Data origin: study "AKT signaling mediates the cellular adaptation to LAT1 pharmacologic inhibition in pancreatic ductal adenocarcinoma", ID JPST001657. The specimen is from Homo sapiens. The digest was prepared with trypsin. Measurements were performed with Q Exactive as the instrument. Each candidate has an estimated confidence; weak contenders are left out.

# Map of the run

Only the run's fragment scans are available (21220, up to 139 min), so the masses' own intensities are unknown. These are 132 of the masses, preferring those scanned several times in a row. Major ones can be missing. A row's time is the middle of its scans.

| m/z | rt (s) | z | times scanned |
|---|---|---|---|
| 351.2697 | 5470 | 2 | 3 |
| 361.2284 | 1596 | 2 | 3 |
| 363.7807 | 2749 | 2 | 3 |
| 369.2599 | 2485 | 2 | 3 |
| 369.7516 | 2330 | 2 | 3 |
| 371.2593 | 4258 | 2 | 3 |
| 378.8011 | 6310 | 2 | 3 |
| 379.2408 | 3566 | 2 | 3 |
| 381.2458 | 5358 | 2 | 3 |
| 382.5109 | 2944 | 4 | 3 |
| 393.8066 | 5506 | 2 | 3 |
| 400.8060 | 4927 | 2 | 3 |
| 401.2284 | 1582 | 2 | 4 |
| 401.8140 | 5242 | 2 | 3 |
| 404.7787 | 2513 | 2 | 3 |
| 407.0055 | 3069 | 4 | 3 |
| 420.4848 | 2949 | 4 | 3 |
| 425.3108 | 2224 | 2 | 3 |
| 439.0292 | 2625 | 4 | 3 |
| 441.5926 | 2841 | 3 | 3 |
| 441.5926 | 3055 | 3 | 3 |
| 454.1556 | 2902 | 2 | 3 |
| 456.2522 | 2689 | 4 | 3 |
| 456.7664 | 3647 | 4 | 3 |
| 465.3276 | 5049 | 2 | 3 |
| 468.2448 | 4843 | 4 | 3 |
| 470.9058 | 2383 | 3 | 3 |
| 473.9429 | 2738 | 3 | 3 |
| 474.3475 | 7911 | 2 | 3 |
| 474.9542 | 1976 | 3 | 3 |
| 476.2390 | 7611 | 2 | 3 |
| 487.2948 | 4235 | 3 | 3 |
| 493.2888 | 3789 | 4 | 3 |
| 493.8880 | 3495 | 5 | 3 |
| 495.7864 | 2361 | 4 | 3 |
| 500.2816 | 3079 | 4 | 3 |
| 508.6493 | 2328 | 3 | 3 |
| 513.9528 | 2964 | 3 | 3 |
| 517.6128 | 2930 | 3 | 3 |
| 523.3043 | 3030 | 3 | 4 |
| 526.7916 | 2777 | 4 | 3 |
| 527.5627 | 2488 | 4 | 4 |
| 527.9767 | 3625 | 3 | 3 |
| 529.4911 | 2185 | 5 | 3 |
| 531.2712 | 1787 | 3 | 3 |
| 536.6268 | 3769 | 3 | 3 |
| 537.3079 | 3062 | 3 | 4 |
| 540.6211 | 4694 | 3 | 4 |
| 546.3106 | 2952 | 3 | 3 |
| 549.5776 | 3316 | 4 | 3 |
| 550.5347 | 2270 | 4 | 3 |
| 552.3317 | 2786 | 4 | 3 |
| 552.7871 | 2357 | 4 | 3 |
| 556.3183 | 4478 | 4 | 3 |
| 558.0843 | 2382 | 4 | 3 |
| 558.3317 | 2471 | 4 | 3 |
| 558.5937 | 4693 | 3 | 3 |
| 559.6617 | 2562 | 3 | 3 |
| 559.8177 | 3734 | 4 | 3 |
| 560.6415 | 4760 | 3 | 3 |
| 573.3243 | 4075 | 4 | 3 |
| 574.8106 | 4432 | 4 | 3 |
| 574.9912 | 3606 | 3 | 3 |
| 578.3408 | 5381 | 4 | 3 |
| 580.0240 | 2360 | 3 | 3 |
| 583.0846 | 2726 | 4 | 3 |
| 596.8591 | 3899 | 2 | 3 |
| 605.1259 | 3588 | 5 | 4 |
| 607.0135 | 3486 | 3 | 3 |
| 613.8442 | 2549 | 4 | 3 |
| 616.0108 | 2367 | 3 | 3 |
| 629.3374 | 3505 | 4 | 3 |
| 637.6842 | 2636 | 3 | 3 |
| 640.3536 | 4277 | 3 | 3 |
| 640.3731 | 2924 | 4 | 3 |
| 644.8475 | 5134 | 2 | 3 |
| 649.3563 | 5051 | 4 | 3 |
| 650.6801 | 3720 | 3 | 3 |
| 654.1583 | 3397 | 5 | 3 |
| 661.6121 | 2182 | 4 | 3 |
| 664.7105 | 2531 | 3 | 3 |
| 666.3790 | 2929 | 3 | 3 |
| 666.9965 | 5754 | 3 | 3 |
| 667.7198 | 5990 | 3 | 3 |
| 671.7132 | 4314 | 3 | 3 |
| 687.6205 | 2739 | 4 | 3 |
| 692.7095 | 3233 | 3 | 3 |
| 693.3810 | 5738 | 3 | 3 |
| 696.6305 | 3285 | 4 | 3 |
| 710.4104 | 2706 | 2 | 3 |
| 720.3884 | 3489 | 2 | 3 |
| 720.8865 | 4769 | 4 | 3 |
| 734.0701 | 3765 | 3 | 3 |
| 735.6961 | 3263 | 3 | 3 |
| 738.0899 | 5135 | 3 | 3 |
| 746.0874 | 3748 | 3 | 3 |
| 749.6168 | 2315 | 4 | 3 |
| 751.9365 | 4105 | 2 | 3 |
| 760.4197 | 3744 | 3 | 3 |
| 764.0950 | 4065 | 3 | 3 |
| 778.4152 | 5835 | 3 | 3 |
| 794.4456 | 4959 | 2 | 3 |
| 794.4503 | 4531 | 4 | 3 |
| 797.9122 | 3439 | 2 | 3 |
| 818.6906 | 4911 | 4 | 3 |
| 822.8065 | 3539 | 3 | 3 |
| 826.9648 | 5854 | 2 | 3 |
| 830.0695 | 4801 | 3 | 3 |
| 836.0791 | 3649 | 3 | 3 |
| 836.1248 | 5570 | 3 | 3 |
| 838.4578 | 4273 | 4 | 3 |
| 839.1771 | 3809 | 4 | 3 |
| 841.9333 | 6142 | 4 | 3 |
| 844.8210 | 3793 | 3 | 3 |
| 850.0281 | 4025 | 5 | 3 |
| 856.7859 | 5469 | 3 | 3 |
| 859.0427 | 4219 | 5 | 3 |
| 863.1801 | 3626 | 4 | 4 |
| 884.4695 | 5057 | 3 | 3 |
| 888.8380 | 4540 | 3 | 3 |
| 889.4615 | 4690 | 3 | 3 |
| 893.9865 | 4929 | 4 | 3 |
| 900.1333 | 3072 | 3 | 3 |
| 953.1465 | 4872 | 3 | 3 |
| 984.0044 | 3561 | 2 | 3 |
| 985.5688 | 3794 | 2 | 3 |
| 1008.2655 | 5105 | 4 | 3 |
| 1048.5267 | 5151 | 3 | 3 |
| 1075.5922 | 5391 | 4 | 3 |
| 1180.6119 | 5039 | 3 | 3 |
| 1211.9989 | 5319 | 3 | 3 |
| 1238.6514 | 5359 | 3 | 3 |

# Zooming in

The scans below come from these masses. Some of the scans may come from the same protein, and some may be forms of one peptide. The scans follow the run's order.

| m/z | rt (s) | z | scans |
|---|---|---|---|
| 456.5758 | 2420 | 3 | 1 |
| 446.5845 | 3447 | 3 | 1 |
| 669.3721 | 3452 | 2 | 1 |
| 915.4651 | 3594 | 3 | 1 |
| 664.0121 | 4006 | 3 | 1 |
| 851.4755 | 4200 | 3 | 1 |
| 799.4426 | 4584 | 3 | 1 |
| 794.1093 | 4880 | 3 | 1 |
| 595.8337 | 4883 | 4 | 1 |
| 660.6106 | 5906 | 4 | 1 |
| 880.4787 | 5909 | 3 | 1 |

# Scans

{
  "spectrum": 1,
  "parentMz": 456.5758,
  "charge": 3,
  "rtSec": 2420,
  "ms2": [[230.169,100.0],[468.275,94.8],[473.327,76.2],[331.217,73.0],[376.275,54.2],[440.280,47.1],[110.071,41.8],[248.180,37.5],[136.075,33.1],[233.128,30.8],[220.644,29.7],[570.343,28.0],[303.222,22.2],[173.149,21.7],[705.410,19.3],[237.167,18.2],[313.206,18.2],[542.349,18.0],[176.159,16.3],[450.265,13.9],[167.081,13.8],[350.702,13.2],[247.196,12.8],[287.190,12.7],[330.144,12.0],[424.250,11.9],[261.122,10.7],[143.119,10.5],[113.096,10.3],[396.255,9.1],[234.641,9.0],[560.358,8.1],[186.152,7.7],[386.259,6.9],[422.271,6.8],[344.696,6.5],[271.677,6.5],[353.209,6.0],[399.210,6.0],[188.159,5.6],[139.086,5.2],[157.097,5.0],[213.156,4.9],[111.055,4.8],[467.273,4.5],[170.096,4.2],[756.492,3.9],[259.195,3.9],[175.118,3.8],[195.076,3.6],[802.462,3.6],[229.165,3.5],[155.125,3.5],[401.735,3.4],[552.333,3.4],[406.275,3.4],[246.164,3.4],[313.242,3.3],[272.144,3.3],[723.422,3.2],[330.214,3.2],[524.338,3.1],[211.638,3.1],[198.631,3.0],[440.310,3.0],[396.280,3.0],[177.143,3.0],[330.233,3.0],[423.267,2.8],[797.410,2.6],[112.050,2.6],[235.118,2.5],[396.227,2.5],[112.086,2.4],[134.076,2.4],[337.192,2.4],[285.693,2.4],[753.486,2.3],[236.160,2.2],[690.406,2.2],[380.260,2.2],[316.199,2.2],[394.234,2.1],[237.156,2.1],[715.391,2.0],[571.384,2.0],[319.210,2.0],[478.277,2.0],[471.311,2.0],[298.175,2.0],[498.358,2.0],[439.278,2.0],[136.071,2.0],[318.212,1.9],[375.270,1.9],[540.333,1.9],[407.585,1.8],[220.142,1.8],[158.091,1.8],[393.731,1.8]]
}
Best candidate: [TMT6plex]-THPYS[Phospho]PK[TMT6plex] (secure)
From: Upstream stimulatory factor 1 (USF1, P22415) (or a close relative)
Explained peaks:
* 110.071 = imm H
* 136.075 = imm Y
* 230.169 = whole tag
* 233.128 = internal PY-CO
* 234.641 = b2++
* 235.118 = internal HP
* 237.167 = y2++
* 261.122 = internal PY
* 271.677 = y3-H3PO4++
* 303.222 = a1
* 331.217 = b1
* 353.209 = y4-H3PO4++
* 376.275 = y1
* 399.210 = b5-H3PO4++
* 401.735 = y5-H3PO4++
* 440.280 = a2
* 450.265 = b2-H2O
* 468.275 = b2
* 473.327 = y2
* 542.349 = y3-H3PO4
* 705.410 = y4-H3PO4
* 797.410 = b5-H3PO4
* 802.462 = y5-H3PO4

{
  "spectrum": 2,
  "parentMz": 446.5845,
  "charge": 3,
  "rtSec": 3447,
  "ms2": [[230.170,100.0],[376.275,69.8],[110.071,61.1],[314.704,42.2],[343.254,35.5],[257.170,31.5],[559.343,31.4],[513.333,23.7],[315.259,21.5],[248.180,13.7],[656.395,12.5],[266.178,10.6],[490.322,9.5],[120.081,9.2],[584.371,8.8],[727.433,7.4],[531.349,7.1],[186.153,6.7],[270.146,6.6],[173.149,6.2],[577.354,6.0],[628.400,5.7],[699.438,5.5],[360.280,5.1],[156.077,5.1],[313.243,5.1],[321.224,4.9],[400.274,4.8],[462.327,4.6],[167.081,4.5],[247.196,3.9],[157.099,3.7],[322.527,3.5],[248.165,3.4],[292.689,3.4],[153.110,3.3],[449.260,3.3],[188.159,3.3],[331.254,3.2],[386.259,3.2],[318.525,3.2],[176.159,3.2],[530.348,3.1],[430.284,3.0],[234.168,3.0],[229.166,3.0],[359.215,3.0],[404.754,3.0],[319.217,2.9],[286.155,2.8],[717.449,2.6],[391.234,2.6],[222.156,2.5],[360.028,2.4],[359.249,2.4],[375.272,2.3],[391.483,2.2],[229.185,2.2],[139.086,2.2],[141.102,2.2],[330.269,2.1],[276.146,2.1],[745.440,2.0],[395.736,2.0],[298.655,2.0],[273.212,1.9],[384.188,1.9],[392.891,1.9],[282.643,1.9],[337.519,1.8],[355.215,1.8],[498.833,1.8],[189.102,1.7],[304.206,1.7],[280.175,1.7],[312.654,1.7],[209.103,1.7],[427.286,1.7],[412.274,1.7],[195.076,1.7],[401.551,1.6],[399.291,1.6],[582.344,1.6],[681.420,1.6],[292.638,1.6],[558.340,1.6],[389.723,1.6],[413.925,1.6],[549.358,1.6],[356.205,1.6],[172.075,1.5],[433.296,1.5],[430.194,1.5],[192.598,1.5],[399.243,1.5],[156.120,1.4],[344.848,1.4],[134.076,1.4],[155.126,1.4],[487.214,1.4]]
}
Best candidate: [TMT6plex]-LFS[Phospho]PAHK[TMT6plex] (secure)
From: Endonuclease 8-like 3 (NEIL3, Q8TAT5)
Explained peaks:
* 110.071 = imm H
* 120.081 = imm F
* 209.103 = internal AH
* 230.170 = whole tag
* 257.170 = y2++
* 292.689 = y3++
* 315.259 = a1
* 343.254 = b1
* 359.249 = y1-NH3
* 376.275 = y1
* 413.925 = prec-H3PO4+++
* 449.260 = y6-H3PO4++
* 462.327 = a2
* 490.322 = b2
* 513.333 = y2
* 559.343 = b3-H3PO4
* 584.371 = y3
* 656.395 = b4-H3PO4
* 681.420 = y4
* 727.433 = b5-H3PO4

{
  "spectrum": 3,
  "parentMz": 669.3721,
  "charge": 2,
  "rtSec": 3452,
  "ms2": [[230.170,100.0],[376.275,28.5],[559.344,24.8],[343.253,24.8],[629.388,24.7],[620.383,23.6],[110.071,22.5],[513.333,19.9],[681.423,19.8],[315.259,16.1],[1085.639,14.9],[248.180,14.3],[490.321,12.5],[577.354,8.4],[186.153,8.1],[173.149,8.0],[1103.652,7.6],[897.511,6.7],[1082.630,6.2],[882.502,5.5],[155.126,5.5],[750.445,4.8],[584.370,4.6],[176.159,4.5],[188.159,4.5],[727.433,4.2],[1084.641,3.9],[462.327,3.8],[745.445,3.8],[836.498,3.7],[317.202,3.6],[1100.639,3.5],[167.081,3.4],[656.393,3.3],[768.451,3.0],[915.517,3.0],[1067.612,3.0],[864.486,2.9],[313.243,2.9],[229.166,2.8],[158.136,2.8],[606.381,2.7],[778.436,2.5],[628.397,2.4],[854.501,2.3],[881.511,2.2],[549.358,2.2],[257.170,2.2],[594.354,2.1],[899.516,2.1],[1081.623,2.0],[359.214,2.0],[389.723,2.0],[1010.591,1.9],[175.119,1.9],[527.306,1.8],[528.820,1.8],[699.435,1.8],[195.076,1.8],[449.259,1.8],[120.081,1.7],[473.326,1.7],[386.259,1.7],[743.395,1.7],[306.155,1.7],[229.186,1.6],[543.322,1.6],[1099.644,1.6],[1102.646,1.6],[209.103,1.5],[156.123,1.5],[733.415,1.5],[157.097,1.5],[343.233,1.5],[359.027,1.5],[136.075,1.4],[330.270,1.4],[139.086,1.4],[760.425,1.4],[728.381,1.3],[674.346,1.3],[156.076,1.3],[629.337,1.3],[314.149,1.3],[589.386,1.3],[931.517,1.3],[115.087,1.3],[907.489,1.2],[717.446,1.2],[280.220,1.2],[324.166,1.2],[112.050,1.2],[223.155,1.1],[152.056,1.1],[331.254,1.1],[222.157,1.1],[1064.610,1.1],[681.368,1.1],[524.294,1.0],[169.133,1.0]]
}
Same neutral mass as scan 2, at another charge and at about the same time. The peaks in common include that scan's b1, b2, y1, y2, y3 and y4.
Best candidate: [TMT6plex]-LFS[Phospho]PAHK[TMT6plex] (secure)
From: Endonuclease 8-like 3 (NEIL3, Q8TAT5)
Explained peaks:
* 110.071 = imm H
* 120.081 = imm F
* 209.103 = internal AH
* 230.170 = whole tag
* 306.155 = internal PAH
* 315.259 = a1
* 343.253 = b1
* 376.275 = y1
* 449.259 = y6-H3PO4++
* 462.327 = a2
* 490.321 = b2
* 513.333 = y2
* 559.344 = b3-H3PO4
* 584.370 = y3
* 620.383 = prec-H3PO4++
* 656.393 = b4-H3PO4
* 681.423 = y4
* 727.433 = b5-H3PO4
* 750.445 = y5-H3PO4
* 864.486 = b6-H3PO4
* 897.511 = y6-H3PO4

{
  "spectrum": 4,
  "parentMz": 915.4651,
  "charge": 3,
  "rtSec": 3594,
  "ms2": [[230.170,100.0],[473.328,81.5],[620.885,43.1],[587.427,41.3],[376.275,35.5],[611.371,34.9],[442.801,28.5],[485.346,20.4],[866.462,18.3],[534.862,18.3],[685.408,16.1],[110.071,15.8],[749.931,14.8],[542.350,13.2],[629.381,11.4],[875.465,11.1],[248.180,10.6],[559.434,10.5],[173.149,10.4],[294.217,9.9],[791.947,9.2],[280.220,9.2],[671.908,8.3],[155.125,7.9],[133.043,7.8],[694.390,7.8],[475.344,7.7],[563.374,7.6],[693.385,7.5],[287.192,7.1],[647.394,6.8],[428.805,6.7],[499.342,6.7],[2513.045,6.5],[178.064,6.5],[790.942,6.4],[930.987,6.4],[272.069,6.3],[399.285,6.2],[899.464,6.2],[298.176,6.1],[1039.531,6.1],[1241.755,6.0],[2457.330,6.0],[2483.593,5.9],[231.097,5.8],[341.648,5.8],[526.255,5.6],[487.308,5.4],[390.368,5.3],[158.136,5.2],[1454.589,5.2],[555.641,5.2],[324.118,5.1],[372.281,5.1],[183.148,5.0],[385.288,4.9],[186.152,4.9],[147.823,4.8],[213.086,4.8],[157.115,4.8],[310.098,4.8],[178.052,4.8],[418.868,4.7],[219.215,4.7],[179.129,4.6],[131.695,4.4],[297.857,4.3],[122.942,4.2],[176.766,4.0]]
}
Best candidate: [TMT6plex]-K[TMT6plex]PLSLAGDEETEC[Carbamidomethyl]QSS[Phospho]PK[TMT6plex] via the M+1 peak (probable) or [TMT6plex]-K[TMT6plex]PLSLAGDEET[Phospho]EC[Carbamidomethyl]QSSPK[TMT6plex] via the M+1 peak (outside chance)
From: tRNA 2'-phosphotransferase 1 (TRPT1, Q86TN4)
Explained peaks under the best match:
* 133.043 = imm C(cam)
* 213.086 = internal ET-H2O
* 230.170 = whole tag
* 231.097 = internal ET
* 294.217 = b1++
* 298.176 = internal PLS
* 376.275 = y1
* 399.285 = b3++
* 442.801 = b4++
* 473.328 = y2
* 499.342 = b5++
* 534.862 = b6++
* 542.350 = y3-H3PO4
* 559.434 = a1
* 563.374 = b7++
* 587.427 = b1
* 620.885 = b8++
* 629.381 = y4-H3PO4
* 685.408 = b9++
* 749.931 = b10++

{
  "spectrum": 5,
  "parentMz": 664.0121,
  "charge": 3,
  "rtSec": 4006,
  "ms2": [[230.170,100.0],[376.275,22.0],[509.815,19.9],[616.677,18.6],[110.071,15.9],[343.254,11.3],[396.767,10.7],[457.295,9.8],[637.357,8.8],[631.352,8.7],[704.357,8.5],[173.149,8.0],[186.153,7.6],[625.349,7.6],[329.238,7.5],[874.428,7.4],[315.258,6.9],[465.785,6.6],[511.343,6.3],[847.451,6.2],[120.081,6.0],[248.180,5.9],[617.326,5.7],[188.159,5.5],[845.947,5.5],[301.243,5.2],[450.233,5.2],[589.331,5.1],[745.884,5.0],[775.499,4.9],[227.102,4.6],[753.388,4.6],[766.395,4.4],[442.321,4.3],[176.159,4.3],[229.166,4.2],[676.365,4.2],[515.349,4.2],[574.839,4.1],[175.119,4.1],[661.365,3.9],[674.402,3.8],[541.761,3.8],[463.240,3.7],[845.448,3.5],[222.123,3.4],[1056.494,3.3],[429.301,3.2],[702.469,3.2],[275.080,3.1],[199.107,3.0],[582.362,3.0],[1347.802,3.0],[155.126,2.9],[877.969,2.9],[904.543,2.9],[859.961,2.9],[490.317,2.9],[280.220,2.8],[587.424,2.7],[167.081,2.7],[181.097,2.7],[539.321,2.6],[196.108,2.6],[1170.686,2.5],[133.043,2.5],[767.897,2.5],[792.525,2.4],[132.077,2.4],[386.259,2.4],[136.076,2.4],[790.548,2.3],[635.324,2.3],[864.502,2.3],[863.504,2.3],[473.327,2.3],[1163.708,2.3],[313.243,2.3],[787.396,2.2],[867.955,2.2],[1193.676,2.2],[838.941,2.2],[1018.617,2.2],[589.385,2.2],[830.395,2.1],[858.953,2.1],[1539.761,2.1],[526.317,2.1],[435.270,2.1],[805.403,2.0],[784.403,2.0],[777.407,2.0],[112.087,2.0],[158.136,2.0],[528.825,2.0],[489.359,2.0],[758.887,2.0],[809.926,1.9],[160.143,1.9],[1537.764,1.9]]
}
Best candidate: [TMT6plex]-LNC[Carbamidomethyl]STS[Phospho]PEIFRK[TMT6plex] (secure)
From: La-related protein 6 (LARP6, Q9BRS8)
Explained peaks:
* 112.087 = imm R-NH3
* 120.081 = imm F
* 133.043 = imm C(cam)
* 230.170 = whole tag
* 315.258 = a1
* 343.254 = b1
* 376.275 = y1
* 396.767 = y4++
* 429.301 = a2
* 457.295 = b2
* 509.815 = y6++
* 515.349 = y2-NH3
* 589.331 = a3
* 617.326 = b3
* 631.352 = prec-H3PO4+++
* 635.324 = y8-NH3++
* 676.365 = a4
* 704.357 = b4
* 758.887 = b11-H3PO4++
* 775.499 = y4-NH3
* 777.407 = a5
* 787.396 = b5-H2O
* 792.525 = y4
* 805.403 = b5
* 874.428 = b6-H3PO4
* 904.543 = y5-NH3
* 1018.617 = y6

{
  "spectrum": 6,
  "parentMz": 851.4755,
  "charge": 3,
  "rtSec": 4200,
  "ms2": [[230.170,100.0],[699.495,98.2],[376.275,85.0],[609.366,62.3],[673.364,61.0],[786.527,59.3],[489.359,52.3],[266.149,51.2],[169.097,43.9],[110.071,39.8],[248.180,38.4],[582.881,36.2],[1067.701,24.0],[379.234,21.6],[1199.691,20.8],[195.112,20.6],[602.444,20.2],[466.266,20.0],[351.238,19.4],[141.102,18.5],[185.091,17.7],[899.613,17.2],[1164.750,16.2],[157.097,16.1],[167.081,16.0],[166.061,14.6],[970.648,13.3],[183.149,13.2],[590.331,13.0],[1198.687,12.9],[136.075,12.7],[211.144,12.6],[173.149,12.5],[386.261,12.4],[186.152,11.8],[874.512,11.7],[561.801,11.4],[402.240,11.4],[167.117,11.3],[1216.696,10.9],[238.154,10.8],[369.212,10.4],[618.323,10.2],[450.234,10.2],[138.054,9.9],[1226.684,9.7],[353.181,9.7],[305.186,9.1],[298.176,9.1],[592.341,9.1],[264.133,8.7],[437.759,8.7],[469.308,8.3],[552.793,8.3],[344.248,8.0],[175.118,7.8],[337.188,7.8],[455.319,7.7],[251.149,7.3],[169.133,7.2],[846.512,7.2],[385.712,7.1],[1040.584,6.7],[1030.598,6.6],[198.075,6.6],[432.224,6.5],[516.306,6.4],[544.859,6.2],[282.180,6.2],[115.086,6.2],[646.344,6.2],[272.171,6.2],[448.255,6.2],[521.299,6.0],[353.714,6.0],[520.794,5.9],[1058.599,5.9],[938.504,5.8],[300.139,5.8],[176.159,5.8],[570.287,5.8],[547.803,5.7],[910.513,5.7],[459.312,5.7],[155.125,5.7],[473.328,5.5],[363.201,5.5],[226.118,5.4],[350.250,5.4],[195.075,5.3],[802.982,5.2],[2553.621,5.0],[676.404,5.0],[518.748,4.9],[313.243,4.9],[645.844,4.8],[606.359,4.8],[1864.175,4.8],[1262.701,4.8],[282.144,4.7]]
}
Best candidate: [TMT6plex]-RM[Oxidation]AS[Phospho]PPAPSPAPPAISPIIK[TMT6plex] (secure)
From: Cdc42 effector protein 1 (CDC42EP1, Q00587)
Explained peaks:
* 230.170 = whole tag
* 264.133 = internal PSP-H2O
* 266.149 = internal PPA
* 282.144 = internal PSP
* 282.180 = internal PAI
* 298.176 = internal ISP
* 337.188 = b4-H3PO4++
* 350.250 = y4++
* 353.181 = internal PAPS
* 363.201 = internal PPAP
* 369.212 = internal PAIS
* 376.275 = y1
* 379.234 = internal PPAI
* 385.712 = b5-H3PO4++
* 450.234 = internal PPAPS
* 466.266 = internal PPAIS
* 469.308 = b2-CH4SO
* 489.359 = y2
* 518.748 = b7++
* 561.801 = b9-H3PO4++
* 582.881 = y9++
* 602.444 = y3
* 645.844 = b11-H3PO4++
* 646.344 = b11-H3PO4++ 13C
* 673.364 = b4-H3PO4
* 699.495 = y4
* 786.527 = y5
* 899.613 = y6
* 938.504 = b7-H3PO4
* 970.648 = y7
* 1067.701 = y8
* 1164.750 = y9

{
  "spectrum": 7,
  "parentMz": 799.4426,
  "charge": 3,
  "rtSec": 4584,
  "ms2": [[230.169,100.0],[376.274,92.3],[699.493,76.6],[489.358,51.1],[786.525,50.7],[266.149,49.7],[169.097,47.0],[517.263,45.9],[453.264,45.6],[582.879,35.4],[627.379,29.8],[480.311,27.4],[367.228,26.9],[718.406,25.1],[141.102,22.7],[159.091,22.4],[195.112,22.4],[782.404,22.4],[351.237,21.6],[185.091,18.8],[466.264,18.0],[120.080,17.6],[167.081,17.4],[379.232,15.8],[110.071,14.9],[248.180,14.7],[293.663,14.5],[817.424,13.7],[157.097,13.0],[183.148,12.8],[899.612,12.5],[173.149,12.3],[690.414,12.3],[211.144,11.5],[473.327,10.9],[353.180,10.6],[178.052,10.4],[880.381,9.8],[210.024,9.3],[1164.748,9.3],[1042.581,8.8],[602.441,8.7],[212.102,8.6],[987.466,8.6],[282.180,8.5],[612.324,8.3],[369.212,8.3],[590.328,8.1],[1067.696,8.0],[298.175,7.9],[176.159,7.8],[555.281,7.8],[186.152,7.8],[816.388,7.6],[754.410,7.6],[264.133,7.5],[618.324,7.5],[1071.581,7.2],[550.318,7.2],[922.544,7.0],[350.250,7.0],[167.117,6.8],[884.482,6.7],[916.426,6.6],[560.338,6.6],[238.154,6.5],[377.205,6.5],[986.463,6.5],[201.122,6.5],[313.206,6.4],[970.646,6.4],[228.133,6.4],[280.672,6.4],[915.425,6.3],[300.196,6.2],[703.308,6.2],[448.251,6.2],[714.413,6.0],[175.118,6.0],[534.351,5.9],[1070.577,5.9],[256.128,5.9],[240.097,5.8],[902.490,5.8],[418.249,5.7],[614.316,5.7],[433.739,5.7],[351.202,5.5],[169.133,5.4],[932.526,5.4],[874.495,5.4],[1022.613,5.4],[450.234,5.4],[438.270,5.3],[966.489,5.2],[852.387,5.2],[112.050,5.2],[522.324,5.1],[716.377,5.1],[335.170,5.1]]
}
Relative to scan 6, the neutral mass is about 156.10 Da lighter. Shared peaks include that scan's y4, y4++, y5, y6, y7, y8, y9 and y9++.
Best candidate: [TMT6plex]-M[Oxidation]AS[Phospho]PPAPSPAPPAISPIIK[TMT6plex] (secure)
From: Cdc42 effector protein 1 (CDC42EP1, Q00587)
Explained peaks:
* 230.169 = whole tag
* 256.128 = internal APS
* 266.149 = internal PPA
* 282.180 = internal PAI
* 298.175 = internal ISP
* 350.250 = y4++
* 353.180 = internal PAPS
* 369.212 = internal PAIS
* 376.274 = y1
* 377.205 = b1
* 379.232 = internal PPAI
* 450.234 = internal PPAPS
* 466.264 = internal PPAIS
* 489.358 = y2
* 517.263 = b3-H3PO4
* 534.351 = y8++
* 582.879 = y9++
* 602.441 = y3
* 614.316 = b4-H3PO4
* 699.493 = y4
* 782.404 = b6-H3PO4
* 786.525 = y5
* 852.387 = a6
* 880.381 = b6
* 899.612 = y6
* 966.489 = b8-H3PO4
* 970.646 = y7
* 1067.696 = y8
* 1164.748 = y9

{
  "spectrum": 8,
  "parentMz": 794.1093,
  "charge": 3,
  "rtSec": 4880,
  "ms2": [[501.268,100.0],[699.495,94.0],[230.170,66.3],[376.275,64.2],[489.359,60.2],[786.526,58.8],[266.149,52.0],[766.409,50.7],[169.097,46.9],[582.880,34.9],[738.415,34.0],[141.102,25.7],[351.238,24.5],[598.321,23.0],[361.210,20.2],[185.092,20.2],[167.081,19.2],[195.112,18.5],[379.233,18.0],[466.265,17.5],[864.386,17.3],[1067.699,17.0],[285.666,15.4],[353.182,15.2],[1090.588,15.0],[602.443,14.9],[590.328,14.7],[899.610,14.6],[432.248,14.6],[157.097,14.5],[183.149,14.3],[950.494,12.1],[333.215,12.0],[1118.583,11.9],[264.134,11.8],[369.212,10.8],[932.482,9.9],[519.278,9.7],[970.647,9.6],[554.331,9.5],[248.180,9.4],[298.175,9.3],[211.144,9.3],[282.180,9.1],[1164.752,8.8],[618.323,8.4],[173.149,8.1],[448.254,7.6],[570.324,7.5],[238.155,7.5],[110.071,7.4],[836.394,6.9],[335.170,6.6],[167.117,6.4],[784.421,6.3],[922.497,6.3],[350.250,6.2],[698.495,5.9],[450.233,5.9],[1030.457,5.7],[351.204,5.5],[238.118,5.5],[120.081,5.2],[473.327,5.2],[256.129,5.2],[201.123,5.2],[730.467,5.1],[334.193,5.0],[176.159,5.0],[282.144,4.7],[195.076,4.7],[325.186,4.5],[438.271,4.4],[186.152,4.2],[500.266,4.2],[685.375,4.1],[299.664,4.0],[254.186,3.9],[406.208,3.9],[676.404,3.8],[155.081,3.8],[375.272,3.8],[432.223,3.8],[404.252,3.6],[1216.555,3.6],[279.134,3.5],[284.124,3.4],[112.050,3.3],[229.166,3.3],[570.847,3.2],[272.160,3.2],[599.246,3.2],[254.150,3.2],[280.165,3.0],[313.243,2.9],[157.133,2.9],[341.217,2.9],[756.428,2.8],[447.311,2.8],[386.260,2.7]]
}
Against scan 7, the neutral mass is about 16.00 Da lighter. Recurring here: that scan's y4, y4++, y5, y6, y7, y8, y9 and y9++. Moved by the same mass: that scan's b1 to 361.210, b6 to 864.386.
Best candidate: [TMT6plex]-MAS[Phospho]PPAPSPAPPAISPIIK[TMT6plex] (secure)
From: Cdc42 effector protein 1 (CDC42EP1, Q00587)
Explained peaks:
* 141.102 = internal PA-CO
* 157.097 = internal PS-CO
* 167.081 = internal PS-H2O
* 167.117 = internal PP-CO
* 169.097 = internal PA
* 183.149 = internal PI-CO
* 185.092 = internal PS
* 195.112 = internal PP
* 201.123 = internal IS
* 211.144 = internal PI
* 230.170 = whole tag
* 238.118 = internal APS-H2O
* 254.150 = internal AIS-H2O
* 256.129 = internal APS
* 264.134 = internal PSP-H2O
* 266.149 = internal PPA
* 272.160 = internal AIS
* 280.165 = internal ISP-H2O
* 282.144 = internal PSP
* 282.180 = internal PAI
* 298.175 = internal ISP
* 333.215 = a1
* 350.250 = y4++
* 353.182 = internal PAPS
* 361.210 = b1
* 369.212 = internal PAIS
* 376.275 = y1
* 379.233 = internal PPAI
* 404.252 = a2
* 432.248 = b2
* 450.233 = internal PPAPS
* 466.265 = internal PPAIS
* 489.359 = y2
* 501.268 = b3-H3PO4
* 582.880 = y9++
* 598.321 = b4-H3PO4
* 599.246 = b3
* 602.443 = y3
* 699.495 = y4
* 766.409 = b6-H3PO4
* 786.526 = y5
* 836.394 = a6
* 864.386 = b6
* 899.610 = y6
* 950.494 = b8-H3PO4
* 970.647 = y7
* 1030.457 = b8-H2O
* 1067.699 = y8
* 1118.583 = b10-H3PO4
* 1164.752 = y9
* 1216.555 = b10

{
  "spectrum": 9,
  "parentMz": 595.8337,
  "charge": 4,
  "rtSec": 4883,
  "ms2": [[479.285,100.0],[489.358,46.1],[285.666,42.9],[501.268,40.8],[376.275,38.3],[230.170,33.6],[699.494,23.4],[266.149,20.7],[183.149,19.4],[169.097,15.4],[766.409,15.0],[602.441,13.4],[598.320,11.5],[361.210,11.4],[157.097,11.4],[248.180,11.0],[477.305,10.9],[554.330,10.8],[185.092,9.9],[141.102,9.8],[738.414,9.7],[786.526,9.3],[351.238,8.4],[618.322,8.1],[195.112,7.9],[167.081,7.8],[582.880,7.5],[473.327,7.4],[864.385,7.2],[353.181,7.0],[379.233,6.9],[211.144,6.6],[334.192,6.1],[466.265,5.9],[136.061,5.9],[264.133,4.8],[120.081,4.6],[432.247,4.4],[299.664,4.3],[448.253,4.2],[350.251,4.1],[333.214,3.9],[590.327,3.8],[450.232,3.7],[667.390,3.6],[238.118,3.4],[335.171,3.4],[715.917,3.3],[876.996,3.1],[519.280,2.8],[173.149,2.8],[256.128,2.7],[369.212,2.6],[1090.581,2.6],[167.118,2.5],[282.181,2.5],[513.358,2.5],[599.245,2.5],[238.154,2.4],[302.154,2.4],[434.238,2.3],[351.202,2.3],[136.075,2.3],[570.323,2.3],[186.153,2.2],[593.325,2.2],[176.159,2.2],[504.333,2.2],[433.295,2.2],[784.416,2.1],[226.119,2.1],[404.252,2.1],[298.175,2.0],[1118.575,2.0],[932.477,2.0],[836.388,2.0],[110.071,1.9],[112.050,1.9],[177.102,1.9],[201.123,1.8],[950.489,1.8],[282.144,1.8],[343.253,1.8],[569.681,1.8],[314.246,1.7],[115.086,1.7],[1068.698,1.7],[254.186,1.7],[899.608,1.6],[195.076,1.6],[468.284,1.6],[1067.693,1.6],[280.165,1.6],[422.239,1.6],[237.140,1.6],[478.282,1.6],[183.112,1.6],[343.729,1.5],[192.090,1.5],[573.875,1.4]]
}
The same neutral mass as scan 8, in a different charge state and at about the same time. Shared peaks include that scan's y2, y3, y4, y4++, y5, y6, y8 and y9++.
Best candidate: [TMT6plex]-MAS[Phospho]PPAPSPAPPAISPIIK[TMT6plex] (secure)
From: Cdc42 effector protein 1 (CDC42EP1, Q00587)
Explained peaks:
* 230.170 = whole tag
* 238.118 = internal APS-H2O
* 256.128 = internal APS
* 264.133 = internal PSP-H2O
* 266.149 = internal PPA
* 280.165 = internal ISP-H2O
* 282.144 = internal PSP
* 282.181 = internal PAI
* 298.175 = internal ISP
* 333.214 = a1
* 350.251 = y4++
* 353.181 = internal PAPS
* 361.210 = b1
* 369.212 = internal PAIS
* 376.275 = y1
* 379.233 = internal PPAI
* 404.252 = a2
* 432.247 = b2
* 434.238 = internal PAPPA
* 450.232 = internal PPAPS
* 466.265 = internal PPAIS
* 489.358 = y2
* 501.268 = b3-H3PO4
* 573.875 = y9-H2O++
* 582.880 = y9++
* 598.320 = b4-H3PO4
* 599.245 = b3
* 602.441 = y3
* 699.494 = y4
* 766.409 = b6-H3PO4
* 786.526 = y5
* 836.388 = a6
* 864.385 = b6
* 899.608 = y6
* 950.489 = b8-H3PO4
* 1067.693 = y8
* 1068.698 = y8 13C
* 1118.575 = b10-H3PO4

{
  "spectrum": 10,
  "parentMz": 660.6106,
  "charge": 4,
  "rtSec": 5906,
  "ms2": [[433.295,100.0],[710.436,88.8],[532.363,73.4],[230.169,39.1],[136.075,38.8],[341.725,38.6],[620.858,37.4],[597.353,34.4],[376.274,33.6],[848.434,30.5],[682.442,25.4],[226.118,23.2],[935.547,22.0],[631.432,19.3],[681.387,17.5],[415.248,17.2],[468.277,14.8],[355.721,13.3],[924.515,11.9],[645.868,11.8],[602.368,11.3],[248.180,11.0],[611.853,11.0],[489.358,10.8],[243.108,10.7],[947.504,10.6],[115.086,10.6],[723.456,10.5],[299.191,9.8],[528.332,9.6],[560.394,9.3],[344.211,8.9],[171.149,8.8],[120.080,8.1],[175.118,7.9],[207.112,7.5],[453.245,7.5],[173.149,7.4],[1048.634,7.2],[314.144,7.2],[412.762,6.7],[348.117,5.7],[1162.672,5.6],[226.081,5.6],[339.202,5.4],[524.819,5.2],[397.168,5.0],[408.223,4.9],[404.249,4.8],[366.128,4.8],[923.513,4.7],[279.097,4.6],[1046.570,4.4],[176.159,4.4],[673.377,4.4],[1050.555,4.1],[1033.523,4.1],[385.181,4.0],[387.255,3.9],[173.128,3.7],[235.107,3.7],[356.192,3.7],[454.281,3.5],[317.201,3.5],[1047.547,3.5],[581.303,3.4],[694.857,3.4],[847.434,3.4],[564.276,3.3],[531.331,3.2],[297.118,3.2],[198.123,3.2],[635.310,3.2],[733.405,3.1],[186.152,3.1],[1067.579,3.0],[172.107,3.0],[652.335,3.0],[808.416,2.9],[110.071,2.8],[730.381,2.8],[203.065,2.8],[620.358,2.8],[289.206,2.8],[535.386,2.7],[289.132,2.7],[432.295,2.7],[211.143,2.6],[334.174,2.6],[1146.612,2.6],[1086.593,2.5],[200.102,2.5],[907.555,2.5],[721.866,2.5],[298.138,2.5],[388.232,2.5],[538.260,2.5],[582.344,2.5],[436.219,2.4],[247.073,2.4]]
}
Best candidate: [TMT6plex]-NAIS[Phospho]LPQLNQAAYDSLVVGK[TMT6plex] (secure)
From: Cdc42 effector protein 1 (CDC42EP1, Q00587)
Explained peaks:
* 136.075 = imm Y
* 172.107 = internal QA-CO
* 198.123 = internal PQ-CO
* 200.102 = internal QA
* 203.065 = internal DS
* 207.112 = internal AY-CO
* 211.143 = internal LP
* 226.118 = internal PQ
* 230.169 = whole tag
* 235.107 = internal AY
* 243.108 = internal NQ
* 279.097 = internal YD
* 314.144 = internal NQA
* 339.202 = internal LPQ
* 344.211 = b1
* 348.117 = internal YDS-H2O
* 356.192 = internal QLN
* 366.128 = internal YDS
* 376.274 = y1
* 385.181 = internal NQAA
* 387.255 = a2
* 415.248 = b2
* 433.295 = y2
* 453.245 = internal PQLN
* 528.332 = b3
* 532.363 = y3
* 581.303 = internal PQLNQ
* 597.353 = b4-H3PO4
* 631.432 = y4
* 652.335 = internal PQLNQA
* 681.387 = y11-H2O++
* 710.436 = b5-H3PO4
* 808.416 = b5
* 935.547 = b7-H3PO4
* 1033.523 = b7
* 1047.547 = y17-H2O++
* 1048.634 = b8-H3PO4
* 1146.612 = b8
* 1162.672 = b9-H3PO4

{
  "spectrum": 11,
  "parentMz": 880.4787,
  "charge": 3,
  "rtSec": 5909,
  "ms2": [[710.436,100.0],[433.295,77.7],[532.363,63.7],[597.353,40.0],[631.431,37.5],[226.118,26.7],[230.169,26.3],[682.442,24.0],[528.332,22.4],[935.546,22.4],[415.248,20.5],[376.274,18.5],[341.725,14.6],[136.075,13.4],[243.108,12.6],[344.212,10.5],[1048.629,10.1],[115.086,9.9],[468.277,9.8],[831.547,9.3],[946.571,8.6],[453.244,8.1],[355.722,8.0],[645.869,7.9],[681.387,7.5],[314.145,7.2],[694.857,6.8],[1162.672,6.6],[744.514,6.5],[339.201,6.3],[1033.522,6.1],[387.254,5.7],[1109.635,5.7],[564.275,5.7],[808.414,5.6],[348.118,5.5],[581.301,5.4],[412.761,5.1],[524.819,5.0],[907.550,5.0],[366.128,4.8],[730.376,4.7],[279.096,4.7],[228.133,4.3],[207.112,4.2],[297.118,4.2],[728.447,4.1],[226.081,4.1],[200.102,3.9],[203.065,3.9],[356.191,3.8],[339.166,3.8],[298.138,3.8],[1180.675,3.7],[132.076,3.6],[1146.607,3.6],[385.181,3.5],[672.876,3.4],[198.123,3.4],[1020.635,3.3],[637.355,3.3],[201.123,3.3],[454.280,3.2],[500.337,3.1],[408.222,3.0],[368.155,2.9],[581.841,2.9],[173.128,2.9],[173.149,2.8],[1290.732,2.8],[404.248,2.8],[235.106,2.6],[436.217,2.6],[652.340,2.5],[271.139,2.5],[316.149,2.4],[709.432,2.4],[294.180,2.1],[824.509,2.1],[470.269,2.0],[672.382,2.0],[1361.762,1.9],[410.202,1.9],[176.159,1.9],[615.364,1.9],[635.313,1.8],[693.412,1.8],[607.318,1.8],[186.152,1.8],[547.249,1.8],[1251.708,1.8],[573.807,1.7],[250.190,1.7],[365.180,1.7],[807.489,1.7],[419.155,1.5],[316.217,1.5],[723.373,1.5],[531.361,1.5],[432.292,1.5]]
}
The same neutral mass as scan 10, at another charge and at about the same time. Recurring here: that scan's b3, b5, b7, b8, y1, y2, y3 and y4.
Best candidate: [TMT6plex]-NAIS[Phospho]LPQLNQAAYDSLVVGK[TMT6plex] (secure)
From: Cdc42 effector protein 1 (CDC42EP1, Q00587)
Explained peaks:
* 136.075 = imm Y
* 173.128 = internal SL-CO
* 198.123 = internal PQ-CO
* 200.102 = internal QA
* 201.123 = internal SL
* 203.065 = internal DS
* 207.112 = internal AY-CO
* 226.118 = internal PQ
* 228.133 = internal LN
* 230.169 = whole tag
* 235.106 = internal AY
* 243.108 = internal NQ
* 271.139 = internal QAA
* 279.096 = internal YD
* 298.138 = internal DSL-H2O
* 314.145 = internal NQA
* 316.149 = internal DSL
* 316.217 = y4++
* 339.201 = internal LPQ
* 344.212 = b1
* 348.118 = internal YDS-H2O
* 356.191 = internal QLN
* 366.128 = internal YDS
* 376.274 = y1
* 385.181 = internal NQAA
* 387.254 = a2
* 415.248 = b2
* 433.295 = y2
* 453.244 = internal PQLN
* 500.337 = a3
* 528.332 = b3
* 532.363 = y3
* 581.301 = internal PQLNQ
* 581.841 = y9-H2O++
* 597.353 = b4-H3PO4
* 631.431 = y4
* 652.340 = internal PQLNQA
* 681.387 = y11-H2O++
* 710.436 = b5-H3PO4
* 744.514 = y5
* 807.489 = b6-H3PO4
* 808.414 = b5
* 831.547 = y6
* 935.546 = b7-H3PO4
* 946.571 = y7
* 1033.522 = b7
* 1048.629 = b8-H3PO4
* 1109.635 = y8
* 1146.607 = b8
* 1162.672 = b9-H3PO4
* 1180.675 = y9
* 1251.708 = y10
* 1290.732 = b10-H3PO4
* 1361.762 = b11-H3PO4

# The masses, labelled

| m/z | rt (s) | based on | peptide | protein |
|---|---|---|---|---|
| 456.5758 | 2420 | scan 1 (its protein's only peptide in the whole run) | [TMT6plex]-THPYS[Phospho]PK[TMT6plex] | USF1 (or a close relative) (rests on one peptide) |
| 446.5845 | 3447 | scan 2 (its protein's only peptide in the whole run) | [TMT6plex]-LFS[Phospho]PAHK[TMT6plex] | NEIL3 (rests on one peptide) |
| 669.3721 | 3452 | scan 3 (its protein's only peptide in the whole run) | [TMT6plex]-LFS[Phospho]PAHK[TMT6plex] | NEIL3 (rests on one peptide) |
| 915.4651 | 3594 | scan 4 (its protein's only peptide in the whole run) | [TMT6plex]-K[TMT6plex]PLSLAGDEETEC[Carbamidomethyl]QSS[Phospho]PK[TMT6plex] via the M+1 peak (site uncertain) | TRPT1 (rests on one peptide) |
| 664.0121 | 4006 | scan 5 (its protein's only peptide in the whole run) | [TMT6plex]-LNC[Carbamidomethyl]STS[Phospho]PEIFRK[TMT6plex] | LARP6 (rests on one peptide) |
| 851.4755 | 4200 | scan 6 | [TMT6plex]-RM[Oxidation]AS[Phospho]PPAPSPAPPAISPIIK[TMT6plex] | CDC42EP1 |
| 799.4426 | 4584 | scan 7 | [TMT6plex]-M[Oxidation]AS[Phospho]PPAPSPAPPAISPIIK[TMT6plex] | CDC42EP1 |
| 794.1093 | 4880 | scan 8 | [TMT6plex]-MAS[Phospho]PPAPSPAPPAISPIIK[TMT6plex] | CDC42EP1 |
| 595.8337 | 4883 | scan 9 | [TMT6plex]-MAS[Phospho]PPAPSPAPPAISPIIK[TMT6plex] | CDC42EP1 |
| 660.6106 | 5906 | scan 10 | [TMT6plex]-NAIS[Phospho]LPQLNQAAYDSLVVGK[TMT6plex] | CDC42EP1 |
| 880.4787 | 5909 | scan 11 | [TMT6plex]-NAIS[Phospho]LPQLNQAAYDSLVVGK[TMT6plex] | CDC42EP1 |

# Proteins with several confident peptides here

- Scans 6, 7, 8, 9, 10 and 11: 3 peptides of Cdc42 effector protein 1 (CDC42EP1, Q00587). These scans cover residues 98-137 of its 391 residues.